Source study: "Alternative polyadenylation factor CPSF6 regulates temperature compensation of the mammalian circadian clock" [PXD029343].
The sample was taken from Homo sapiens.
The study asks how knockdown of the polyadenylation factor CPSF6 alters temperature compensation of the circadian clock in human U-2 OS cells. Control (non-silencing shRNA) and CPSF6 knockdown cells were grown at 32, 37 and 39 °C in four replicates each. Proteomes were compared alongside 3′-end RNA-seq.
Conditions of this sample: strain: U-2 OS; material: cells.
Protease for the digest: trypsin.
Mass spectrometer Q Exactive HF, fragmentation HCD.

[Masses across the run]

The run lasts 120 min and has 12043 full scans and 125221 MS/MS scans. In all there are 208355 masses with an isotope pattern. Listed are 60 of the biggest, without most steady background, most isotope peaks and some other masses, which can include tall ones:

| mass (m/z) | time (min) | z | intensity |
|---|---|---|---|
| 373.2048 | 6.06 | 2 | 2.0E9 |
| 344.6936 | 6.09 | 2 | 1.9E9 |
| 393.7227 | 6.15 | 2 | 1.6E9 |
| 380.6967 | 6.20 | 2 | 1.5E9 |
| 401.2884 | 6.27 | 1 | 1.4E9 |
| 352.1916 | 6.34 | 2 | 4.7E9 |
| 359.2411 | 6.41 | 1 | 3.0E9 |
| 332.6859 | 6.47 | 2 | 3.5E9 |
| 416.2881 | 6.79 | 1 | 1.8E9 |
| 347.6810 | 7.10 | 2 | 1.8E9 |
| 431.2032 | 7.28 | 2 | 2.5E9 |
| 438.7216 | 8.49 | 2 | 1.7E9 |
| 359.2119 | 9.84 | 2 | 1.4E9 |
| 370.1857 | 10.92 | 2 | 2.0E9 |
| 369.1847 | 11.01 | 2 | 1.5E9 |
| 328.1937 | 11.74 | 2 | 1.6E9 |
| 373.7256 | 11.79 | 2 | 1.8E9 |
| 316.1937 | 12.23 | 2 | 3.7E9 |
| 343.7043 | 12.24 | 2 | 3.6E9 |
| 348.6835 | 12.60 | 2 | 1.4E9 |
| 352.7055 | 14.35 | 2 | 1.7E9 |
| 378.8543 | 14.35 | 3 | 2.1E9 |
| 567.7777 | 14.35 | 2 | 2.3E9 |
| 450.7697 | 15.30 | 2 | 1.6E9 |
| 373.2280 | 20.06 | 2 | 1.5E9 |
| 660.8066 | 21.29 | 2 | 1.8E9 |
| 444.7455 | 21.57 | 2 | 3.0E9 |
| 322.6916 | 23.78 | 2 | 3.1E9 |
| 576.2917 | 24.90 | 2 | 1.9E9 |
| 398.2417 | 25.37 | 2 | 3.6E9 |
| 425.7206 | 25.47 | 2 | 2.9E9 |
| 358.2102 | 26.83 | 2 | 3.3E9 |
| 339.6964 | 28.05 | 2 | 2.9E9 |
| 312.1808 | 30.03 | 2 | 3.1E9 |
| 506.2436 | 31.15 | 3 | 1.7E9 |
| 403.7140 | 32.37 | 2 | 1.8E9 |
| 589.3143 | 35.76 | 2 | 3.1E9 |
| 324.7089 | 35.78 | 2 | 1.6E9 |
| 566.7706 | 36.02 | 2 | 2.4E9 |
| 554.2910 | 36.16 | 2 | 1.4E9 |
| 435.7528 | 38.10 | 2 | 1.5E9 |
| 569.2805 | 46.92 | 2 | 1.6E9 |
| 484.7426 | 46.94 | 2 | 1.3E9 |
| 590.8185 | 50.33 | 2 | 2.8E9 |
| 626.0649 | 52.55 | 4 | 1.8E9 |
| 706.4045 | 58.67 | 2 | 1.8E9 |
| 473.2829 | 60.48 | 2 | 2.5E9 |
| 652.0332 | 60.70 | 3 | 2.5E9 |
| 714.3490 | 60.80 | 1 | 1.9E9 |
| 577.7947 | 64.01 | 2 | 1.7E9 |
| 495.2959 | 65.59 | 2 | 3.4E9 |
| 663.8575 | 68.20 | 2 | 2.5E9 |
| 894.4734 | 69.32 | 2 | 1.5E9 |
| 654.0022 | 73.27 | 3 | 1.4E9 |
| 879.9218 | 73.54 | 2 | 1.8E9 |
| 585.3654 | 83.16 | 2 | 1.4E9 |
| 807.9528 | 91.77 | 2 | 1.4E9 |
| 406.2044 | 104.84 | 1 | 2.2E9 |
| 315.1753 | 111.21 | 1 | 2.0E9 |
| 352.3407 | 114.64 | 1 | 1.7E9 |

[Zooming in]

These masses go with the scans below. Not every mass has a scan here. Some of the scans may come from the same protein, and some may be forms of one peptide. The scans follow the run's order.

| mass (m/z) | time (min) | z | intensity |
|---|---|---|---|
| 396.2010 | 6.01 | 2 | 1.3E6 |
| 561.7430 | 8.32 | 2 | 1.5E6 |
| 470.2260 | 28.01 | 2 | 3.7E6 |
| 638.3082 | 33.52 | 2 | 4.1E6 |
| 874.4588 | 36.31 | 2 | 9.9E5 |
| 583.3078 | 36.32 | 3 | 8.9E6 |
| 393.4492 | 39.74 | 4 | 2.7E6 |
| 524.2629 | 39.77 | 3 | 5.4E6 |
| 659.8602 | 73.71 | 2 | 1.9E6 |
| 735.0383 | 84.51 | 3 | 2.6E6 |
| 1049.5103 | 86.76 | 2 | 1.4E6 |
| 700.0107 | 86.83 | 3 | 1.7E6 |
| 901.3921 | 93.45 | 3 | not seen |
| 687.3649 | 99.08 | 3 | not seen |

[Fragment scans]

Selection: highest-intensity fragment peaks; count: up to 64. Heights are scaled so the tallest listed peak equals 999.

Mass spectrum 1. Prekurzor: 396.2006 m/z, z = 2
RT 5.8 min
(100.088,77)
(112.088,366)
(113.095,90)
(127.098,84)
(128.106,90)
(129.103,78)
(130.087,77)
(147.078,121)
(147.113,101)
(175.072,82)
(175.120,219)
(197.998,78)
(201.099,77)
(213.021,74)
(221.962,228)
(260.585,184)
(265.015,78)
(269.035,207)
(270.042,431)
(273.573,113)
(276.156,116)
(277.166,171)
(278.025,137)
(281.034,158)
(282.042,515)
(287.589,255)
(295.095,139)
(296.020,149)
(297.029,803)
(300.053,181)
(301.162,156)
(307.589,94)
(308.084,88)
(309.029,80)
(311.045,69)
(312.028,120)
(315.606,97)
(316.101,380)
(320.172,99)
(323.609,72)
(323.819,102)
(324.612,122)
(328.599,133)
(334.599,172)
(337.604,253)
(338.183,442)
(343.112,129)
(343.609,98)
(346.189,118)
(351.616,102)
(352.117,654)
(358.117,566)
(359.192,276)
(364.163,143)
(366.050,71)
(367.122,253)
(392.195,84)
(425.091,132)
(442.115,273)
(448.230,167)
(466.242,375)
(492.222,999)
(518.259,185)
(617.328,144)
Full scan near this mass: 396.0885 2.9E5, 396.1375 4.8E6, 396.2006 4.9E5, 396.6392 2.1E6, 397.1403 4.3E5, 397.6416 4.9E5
Leading candidate: SSVDQAGK 0.90
Source protein: U3 small nucleolar ribonucleoprotein protein MPP10 (MPHOSPH10, O00566)
Interpreted peaks:
  129.103 y1-H2O
  130.087 y1-NH3
  147.078 a2
  147.113 y1
  175.072 b2
  518.259 y5
  617.328 y6

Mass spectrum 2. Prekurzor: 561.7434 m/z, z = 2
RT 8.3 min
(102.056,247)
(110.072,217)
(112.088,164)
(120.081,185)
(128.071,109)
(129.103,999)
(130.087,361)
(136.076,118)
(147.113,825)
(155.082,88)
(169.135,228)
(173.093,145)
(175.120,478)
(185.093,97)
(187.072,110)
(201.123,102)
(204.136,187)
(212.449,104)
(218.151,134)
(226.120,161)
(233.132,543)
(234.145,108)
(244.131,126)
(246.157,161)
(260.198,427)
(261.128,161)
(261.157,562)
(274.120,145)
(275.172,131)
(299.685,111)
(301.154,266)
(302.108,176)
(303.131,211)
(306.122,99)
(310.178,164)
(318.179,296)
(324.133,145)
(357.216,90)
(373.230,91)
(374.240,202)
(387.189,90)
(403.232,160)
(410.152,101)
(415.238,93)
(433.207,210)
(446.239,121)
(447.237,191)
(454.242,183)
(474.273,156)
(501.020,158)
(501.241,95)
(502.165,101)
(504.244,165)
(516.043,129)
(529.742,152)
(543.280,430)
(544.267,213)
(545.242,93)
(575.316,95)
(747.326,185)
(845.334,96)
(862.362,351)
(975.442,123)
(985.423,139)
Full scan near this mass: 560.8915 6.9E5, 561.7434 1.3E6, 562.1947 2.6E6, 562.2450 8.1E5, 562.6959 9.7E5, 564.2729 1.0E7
Leading candidate: M[Oxidation]LDNEADGNK 0.99
Source protein: Ubiquitin carboxyl-terminal hydrolase 7 (USP7, Q93009)
Interpreted peaks:
  102.056 E immonium
  129.103 y1-H2O
  130.087 y1-NH3
  147.113 y1
  233.132 a2
  244.131 y2-NH3
  261.128 b2
  261.157 y2
  301.154 y3-NH3
  318.179 y3
  433.207 y4
  504.244 y5
  529.742 p-CH4SO^2
  747.326 y7
  845.334 y8-NH3
  862.362 y8
  975.442 y9

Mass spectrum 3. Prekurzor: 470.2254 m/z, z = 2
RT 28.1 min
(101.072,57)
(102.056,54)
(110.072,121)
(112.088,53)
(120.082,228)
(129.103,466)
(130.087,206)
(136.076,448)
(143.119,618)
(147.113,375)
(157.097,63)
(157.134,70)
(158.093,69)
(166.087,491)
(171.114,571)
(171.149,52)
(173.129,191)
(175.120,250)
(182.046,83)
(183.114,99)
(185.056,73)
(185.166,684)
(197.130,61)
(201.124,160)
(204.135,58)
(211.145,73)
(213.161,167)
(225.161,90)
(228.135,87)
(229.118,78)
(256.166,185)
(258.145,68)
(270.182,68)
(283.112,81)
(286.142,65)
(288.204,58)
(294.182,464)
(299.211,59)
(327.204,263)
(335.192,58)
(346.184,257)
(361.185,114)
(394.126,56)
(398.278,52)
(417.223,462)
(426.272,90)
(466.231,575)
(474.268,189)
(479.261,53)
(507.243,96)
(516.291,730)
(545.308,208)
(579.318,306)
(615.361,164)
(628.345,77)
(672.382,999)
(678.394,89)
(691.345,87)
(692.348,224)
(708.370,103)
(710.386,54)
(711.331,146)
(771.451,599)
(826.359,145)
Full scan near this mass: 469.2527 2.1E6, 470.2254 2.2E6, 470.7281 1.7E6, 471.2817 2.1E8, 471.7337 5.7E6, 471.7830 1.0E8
Leading candidate: LDGFGDSTK 0.90
Source protein: Protein zwilch homolog (ZWILCH, Q9H900)
Interpreted peaks:
  120.082 F immonium
  129.103 y1-H2O
  130.087 y1-NH3
  147.113 y1
  201.124 a2
  229.118 b2
  258.145 a3
  286.142 b3
  335.192 y3
  507.243 y5
  711.331 y7
  826.359 y8
Probably co-isolated: DDYALGER, charge 2, m/z 469.72; its peaks: y1 175.120, y3 361.185, b3 394.126, y4 474.268, y5 545.308, y6 708.370

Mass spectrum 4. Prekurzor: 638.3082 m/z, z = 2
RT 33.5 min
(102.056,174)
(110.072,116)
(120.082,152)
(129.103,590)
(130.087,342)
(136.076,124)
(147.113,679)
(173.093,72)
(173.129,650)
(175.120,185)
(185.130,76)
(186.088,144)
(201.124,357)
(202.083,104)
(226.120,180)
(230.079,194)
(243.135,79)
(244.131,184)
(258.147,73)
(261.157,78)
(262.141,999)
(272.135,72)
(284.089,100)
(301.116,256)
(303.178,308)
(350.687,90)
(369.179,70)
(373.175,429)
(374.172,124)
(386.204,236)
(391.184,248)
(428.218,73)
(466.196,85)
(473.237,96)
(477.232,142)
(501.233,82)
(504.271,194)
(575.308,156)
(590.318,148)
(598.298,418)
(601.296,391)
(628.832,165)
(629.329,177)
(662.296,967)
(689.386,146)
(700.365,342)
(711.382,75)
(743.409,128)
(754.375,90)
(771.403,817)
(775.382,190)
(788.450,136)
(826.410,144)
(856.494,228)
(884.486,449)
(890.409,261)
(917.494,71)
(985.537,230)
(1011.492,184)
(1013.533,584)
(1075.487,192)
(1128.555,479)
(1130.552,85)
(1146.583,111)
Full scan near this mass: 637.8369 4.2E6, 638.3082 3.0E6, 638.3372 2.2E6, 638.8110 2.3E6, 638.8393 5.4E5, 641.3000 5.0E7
Leading candidate: DNEEVVLSENK 0.99
Source protein: Centromere protein Q (CENPQ, Q7L2Z9)
Interpreted peaks:
  102.056 E immonium
  129.103 y1-H2O
  130.087 y1-NH3
  147.113 y1
  202.083 a2
  230.079 b2
  244.131 y2-NH3
  261.157 y2
  373.175 y3-NH3
  477.232 y4
  590.318 y5
  689.386 y6
  788.450 y7
  917.494 y8

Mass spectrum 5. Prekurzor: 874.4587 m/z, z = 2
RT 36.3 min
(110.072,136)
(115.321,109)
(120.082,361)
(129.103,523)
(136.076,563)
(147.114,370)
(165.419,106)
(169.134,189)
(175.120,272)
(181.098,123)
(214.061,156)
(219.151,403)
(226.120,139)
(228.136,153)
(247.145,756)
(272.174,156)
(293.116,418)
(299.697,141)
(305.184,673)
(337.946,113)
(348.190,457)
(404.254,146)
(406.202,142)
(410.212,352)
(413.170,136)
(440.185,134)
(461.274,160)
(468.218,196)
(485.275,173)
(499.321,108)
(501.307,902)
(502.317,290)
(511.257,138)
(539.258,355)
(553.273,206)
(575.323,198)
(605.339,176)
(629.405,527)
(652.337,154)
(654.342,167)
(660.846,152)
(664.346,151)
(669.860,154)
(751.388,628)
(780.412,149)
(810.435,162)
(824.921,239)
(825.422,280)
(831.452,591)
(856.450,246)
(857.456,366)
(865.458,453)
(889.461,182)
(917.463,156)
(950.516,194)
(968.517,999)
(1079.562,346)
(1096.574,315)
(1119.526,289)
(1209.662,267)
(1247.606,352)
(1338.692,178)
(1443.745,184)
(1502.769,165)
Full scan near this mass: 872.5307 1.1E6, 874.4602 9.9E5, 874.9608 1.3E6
Leading candidate: VFYELQHSDKPVGTK 0.99
Source protein: Ubiquitin carboxyl-terminal hydrolase 7 (USP7, Q93009)
Interpreted peaks:
  110.072 H immonium
  120.082 F immonium
  129.103 y1-H2O
  136.076 Y immonium
  147.114 y1
  219.151 a2
  247.145 b2
  293.116 int. YE
  305.184 y3
  404.254 y4
  406.202 int. YEL
  410.212 b3
  440.185 int. FYE
  501.307 y5
  511.257 a4
  539.258 b4
  553.273 int. FYEL
  605.339 y11^2
  629.405 y6
  652.337 b5
  660.846 y12-H2O^2
  669.860 y12^2
  751.388 y13^2
  780.412 b6
  824.921 y14^2
  825.422 y14^2 iso1
  831.452 y8
  865.458 p-H2O^2
  889.461 a7
  917.463 b7
  950.516 y9-H2O
  968.517 y9
  1079.562 y10-NH3
  1096.574 y10
  1119.526 b9
  1209.662 y11
  1247.606 b10
  1338.692 y12
  1443.745 b12

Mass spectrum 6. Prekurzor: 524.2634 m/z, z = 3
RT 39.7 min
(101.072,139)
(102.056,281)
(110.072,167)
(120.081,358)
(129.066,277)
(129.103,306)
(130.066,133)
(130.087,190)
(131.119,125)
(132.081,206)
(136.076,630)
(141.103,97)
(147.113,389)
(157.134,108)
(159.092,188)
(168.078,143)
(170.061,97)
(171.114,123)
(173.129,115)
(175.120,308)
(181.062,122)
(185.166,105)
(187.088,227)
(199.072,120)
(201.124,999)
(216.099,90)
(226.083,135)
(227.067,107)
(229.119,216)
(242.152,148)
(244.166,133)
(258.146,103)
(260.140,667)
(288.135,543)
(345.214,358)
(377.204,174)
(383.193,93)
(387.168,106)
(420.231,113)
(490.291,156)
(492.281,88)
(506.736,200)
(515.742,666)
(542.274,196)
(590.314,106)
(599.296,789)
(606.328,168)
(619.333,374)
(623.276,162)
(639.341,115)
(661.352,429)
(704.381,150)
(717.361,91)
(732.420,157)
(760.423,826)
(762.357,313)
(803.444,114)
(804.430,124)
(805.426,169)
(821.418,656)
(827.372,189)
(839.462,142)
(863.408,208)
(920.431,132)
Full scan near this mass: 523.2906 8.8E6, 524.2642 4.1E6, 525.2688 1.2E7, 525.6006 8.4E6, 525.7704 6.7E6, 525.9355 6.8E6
Leading candidate: ENEM[Oxidation]LVTVAHFHK 0.90
Source protein: Ubiquitin carboxyl-terminal hydrolase 7 (USP7, Q93009)
Interpreted peaks:
  102.056 a1
  110.072 H immonium
  120.081 F immonium
  129.103 y1-H2O
  130.087 y1-NH3
  147.113 y1
  216.099 a2
  226.083 b2-H2O
  227.067 b2-NH3
  420.231 y7^2
  639.341 y5
  839.462 y7
Probably co-isolated: QGTYGGYFR, charge 2, m/z 524.75; its peaks: y1 175.120, y4 542.274, y5 599.296, y6 762.357, y7 863.408, y8 920.431

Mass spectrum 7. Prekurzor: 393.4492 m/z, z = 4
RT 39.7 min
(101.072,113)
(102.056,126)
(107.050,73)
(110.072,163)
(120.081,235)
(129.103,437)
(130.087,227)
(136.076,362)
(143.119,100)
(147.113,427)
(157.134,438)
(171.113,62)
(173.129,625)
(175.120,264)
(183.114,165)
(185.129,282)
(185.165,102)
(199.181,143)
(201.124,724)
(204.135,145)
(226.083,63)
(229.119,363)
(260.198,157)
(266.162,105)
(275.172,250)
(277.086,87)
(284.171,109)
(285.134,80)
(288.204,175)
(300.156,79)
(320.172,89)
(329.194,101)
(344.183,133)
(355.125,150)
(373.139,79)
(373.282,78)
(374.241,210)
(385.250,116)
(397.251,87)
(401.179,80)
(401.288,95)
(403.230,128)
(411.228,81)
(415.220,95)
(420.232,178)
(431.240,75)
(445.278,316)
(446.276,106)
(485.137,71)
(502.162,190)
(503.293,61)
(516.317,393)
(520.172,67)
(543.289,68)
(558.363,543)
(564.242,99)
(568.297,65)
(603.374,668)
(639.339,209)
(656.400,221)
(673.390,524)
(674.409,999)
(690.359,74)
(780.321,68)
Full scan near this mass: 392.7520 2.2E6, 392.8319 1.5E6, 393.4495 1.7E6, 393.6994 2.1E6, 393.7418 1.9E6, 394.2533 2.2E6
The same neutral mass as scan 6, in a different charge state and at about the same time. Recurring here: scan 6's y1, y5 and y7^2.
Leading candidate: ENEM[Oxidation]LVTVAHFHK 0.99
Source protein: Ubiquitin carboxyl-terminal hydrolase 7 (USP7, Q93009)
Interpreted peaks:
  102.056 a1
  110.072 H immonium
  120.081 F immonium
  129.103 y1-H2O
  130.087 y1-NH3
  147.113 y1
  226.083 b2-H2O
  266.162 y2-H2O
  284.171 y2
  320.172 y5^2
  355.125 b3-H2O
  373.139 b3
  411.228 y7-H2O^2
  420.232 y7^2
  431.240 y3
  502.162 b4-H2O
  520.172 b4
  568.297 y4
  639.339 y5

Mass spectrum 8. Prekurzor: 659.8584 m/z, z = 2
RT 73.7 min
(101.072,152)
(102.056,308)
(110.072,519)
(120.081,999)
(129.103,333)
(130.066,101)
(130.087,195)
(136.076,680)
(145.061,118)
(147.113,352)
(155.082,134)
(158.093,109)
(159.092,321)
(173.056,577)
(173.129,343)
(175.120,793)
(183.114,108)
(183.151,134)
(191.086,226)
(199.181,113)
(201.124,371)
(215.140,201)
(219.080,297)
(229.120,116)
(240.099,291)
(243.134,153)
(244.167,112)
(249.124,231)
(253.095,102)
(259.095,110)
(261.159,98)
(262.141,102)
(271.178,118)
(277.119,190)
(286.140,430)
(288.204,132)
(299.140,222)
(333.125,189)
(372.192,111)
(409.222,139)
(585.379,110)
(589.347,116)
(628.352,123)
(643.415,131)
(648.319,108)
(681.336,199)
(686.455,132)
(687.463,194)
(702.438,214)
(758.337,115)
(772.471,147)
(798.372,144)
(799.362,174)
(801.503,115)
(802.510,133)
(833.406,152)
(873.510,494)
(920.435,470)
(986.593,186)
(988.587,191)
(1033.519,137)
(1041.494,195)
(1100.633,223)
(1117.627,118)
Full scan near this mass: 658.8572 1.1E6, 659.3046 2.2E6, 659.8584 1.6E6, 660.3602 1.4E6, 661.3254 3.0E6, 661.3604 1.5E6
Leading candidate: M[Oxidation]ANLTELELIR 0.99
Source protein: Volume-regulated anion channel subunit LRRC8A (LRRC8A, Q8IWT6)
Interpreted peaks:
  102.056 E immonium
  155.082 b2-CH4SO
  158.093 y1-NH3
  175.120 y1
  191.086 a2
  219.080 b2
  271.178 y2-NH3
  288.204 y2
  333.125 b3
  643.415 y5
  772.471 y6
  873.510 y7
  986.593 y8
  1100.633 y9

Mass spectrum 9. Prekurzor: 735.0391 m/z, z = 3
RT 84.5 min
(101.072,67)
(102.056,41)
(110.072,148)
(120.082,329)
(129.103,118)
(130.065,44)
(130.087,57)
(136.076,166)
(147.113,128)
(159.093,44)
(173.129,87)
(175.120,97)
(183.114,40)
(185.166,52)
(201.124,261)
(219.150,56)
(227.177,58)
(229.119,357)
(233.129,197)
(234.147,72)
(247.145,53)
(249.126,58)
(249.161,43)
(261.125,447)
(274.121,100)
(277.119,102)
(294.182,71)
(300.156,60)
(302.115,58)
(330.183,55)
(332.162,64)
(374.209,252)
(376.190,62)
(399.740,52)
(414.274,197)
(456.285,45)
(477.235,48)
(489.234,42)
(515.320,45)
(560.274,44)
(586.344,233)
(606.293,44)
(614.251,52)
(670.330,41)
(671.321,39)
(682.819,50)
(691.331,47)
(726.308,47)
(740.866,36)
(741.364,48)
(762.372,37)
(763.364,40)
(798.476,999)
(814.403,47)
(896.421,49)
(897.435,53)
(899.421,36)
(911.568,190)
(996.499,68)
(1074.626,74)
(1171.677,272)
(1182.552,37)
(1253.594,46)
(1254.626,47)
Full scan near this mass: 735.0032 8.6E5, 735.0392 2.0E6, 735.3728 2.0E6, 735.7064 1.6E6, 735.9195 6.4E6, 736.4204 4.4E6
Leading candidate: VTFEVFVQADAPHGVAWDSK 0.99
Source protein: Ubiquitin carboxyl-terminal hydrolase 7 (USP7, Q93009)
Interpreted peaks:
  101.072 Q immonium
  102.056 E immonium
  110.072 H immonium
  120.082 F immonium
  129.103 y1-H2O
  130.087 y1-NH3
  147.113 y1
  159.093 W immonium
  173.129 a2
  183.114 b2-H2O
  201.124 b2
  234.147 y2
  330.183 b3-H2O
  376.190 int. FEV
  477.235 b4
  606.293 y5
  682.819 y13-NH3^2
  691.331 y13^2
  740.866 y14^2
  741.364 b14-NH3^2
  762.372 y7
  814.403 y15^2
  899.421 y8
  996.499 y9
  1182.552 y11
  1253.594 y12
Probably co-isolated: DLAPYLPSVTPGLK, charge 2, m/z 735.92; its peaks: b2 229.119, b3 300.156, y4 414.274, y5 515.320, b5 560.274, y8 798.476, y10 1074.626, y11 1171.677

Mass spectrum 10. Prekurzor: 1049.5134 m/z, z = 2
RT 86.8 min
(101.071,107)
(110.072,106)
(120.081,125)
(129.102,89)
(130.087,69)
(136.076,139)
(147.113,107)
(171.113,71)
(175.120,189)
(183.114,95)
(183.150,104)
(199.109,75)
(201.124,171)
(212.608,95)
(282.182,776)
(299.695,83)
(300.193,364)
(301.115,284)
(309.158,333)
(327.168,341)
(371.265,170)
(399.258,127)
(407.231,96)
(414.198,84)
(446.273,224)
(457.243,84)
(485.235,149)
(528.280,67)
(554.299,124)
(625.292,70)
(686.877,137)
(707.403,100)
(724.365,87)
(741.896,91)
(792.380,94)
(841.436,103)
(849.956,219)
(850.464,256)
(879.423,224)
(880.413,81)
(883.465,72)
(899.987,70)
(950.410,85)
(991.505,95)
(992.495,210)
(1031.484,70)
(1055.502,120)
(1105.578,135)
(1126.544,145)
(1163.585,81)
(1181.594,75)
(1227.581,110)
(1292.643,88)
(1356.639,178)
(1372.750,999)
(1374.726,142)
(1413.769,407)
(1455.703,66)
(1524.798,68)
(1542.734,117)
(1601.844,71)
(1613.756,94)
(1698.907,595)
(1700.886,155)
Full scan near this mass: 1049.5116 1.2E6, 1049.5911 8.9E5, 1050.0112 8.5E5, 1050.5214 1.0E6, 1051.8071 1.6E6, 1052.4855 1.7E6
Leading candidate: N[Deamidated]GQLAASVETAGDSELFLM[Oxidation]K 0.98
Source protein: Fascin (FSCN1, Q16658)
Interpreted peaks:
  101.071 Q immonium
  120.081 F immonium
  129.102 y1-H2O
  130.087 y1-NH3
  147.113 y1
  301.115 b3
  407.231 y3
  414.198 b4
  457.243 a5
  485.235 b5
  554.299 y4
  625.292 b7-H2O
  724.365 b8-H2O
  883.465 y7
  991.505 y9-CH4SO
  1055.502 y9
  1126.544 y10
  1227.581 y11
  1292.643 y12-CH4SO
  1356.639 y12
  1455.703 y13
  1542.734 y14
  1613.756 y15

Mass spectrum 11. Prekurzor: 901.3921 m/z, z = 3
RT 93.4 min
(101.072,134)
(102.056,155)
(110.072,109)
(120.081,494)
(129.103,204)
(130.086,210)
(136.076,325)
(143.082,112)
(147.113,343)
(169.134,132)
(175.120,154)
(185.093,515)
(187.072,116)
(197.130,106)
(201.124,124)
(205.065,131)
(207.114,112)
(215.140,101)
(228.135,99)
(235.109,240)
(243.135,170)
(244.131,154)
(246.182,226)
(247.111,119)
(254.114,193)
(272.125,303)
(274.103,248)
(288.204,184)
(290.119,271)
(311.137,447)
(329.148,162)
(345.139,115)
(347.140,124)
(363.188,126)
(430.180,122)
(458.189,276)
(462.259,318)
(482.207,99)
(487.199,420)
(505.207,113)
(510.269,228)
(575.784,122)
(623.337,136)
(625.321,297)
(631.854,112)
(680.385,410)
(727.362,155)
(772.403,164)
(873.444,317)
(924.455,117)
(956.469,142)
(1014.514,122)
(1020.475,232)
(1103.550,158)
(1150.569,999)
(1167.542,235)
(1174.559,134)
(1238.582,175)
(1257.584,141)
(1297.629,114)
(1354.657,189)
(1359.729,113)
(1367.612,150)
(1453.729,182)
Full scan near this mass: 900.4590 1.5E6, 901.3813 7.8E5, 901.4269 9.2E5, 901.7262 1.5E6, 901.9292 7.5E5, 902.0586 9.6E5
Leading candidate: [Acetyl]-AASGESGTSGGGGSTEEAFM[Oxidation]TFYSEVK 0.99
Source protein: DnaJ homolog subfamily C member 8 (DNAJC8, O75937)
Interpreted peaks:
  102.056 E immonium
  120.081 F immonium
  129.103 y1-H2O
  130.086 y1-NH3
  136.076 Y immonium
  147.113 y1
  185.093 b2
  187.072 int. GE
  244.131 a3
  246.182 y2
  254.114 b3-H2O
  272.125 b3
  274.103 int. SGE
  311.137 b4-H2O
  329.148 b4
  345.139 int. ASGE
  458.189 b5
  462.259 y4
  625.321 y5
  873.444 y7
  1020.475 y8
  1103.550 y9-CH4SO
  1167.542 y9
  1238.582 y10
  1367.612 y11

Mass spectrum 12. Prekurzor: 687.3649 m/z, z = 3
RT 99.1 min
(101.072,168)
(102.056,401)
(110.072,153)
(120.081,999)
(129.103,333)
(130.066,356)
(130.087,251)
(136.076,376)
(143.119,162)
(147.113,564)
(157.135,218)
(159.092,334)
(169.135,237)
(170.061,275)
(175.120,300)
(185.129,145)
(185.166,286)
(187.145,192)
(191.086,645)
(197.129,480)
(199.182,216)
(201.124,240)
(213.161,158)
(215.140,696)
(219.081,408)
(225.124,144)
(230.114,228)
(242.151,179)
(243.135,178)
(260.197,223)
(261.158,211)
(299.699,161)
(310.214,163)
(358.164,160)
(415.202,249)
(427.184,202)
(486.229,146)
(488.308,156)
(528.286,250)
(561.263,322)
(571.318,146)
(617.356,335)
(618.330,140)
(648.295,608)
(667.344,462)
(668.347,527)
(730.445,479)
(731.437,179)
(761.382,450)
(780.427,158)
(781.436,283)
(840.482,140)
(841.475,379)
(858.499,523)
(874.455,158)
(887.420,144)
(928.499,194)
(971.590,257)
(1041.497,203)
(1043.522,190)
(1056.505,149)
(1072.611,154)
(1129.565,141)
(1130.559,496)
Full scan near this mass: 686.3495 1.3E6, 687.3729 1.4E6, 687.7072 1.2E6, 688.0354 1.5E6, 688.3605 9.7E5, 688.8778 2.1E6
Leading candidate: M[Oxidation]APVITEETTLQLEDIIK 0.90
Source protein: U3 small nucleolar ribonucleoprotein protein MPP10 (MPHOSPH10, O00566)
Interpreted peaks:
  101.072 Q immonium
  102.056 E immonium
  129.103 y1-H2O
  130.087 y1-NH3
  147.113 y1
  187.145 y3^2
  191.086 a2
  219.081 b2
  260.197 y2
  310.214 int. PVI
  358.164 int. LED
  415.202 b4
  488.308 y4
  528.286 b5
  617.356 y5
  730.445 y6
  840.482 y7-H2O
  841.475 y7-NH3
  858.499 y7
  887.420 b8
  971.590 y8
  1072.611 y9

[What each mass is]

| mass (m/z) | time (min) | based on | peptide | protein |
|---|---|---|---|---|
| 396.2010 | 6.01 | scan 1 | SSVDQAGK | MPHOSPH10 |
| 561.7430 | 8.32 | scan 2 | M[Oxidation]LDNEADGNK | USP7 |
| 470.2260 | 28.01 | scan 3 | LDGFGDSTK | ZWILCH |
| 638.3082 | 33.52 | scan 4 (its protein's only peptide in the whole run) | DNEEVVLSENK | CENPQ (rests on one peptide) |
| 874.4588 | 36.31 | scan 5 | VFYELQHSDKPVGTK | USP7 |
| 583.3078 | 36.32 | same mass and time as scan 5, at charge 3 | VFYELQHSDKPVGTK | USP7 |
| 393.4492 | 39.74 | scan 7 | ENEM[Oxidation]LVTVAHFHK | USP7 |
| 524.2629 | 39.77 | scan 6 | ENEM[Oxidation]LVTVAHFHK | USP7 |
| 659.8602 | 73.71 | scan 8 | M[Oxidation]ANLTELELIR | LRRC8A |
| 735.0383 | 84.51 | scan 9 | VTFEVFVQADAPHGVAWDSK | USP7 |
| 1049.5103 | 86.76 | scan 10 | N[Deamidated]GQLAASVETAGDSELFLM[Oxidation]K | FSCN1 |
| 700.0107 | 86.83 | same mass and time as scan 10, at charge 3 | N[Deamidated]GQLAASVETAGDSELFLM[Oxidation]K | FSCN1 |
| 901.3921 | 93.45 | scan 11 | [Acetyl]-AASGESGTSGGGGSTEEAFM[Oxidation]TFYSEVK | DNAJC8 |
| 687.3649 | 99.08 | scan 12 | M[Oxidation]APVITEETTLQLEDIIK | MPHOSPH10 |

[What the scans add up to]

- Scans 1 and 12: 2 peptides of U3 small nucleolar ribonucleoprotein protein MPP10 (MPHOSPH10, O00566). These scans cover residues 413-430 and 602-609 of its 681 residues.
- Scans 2, 5, 6, 7 and 9: 4 peptides of Ubiquitin carboxyl-terminal hydrolase 7 (USP7, Q93009). These scans cover residues 189-208, 263-277, 637-646 and 985-997 of its 1102 residues.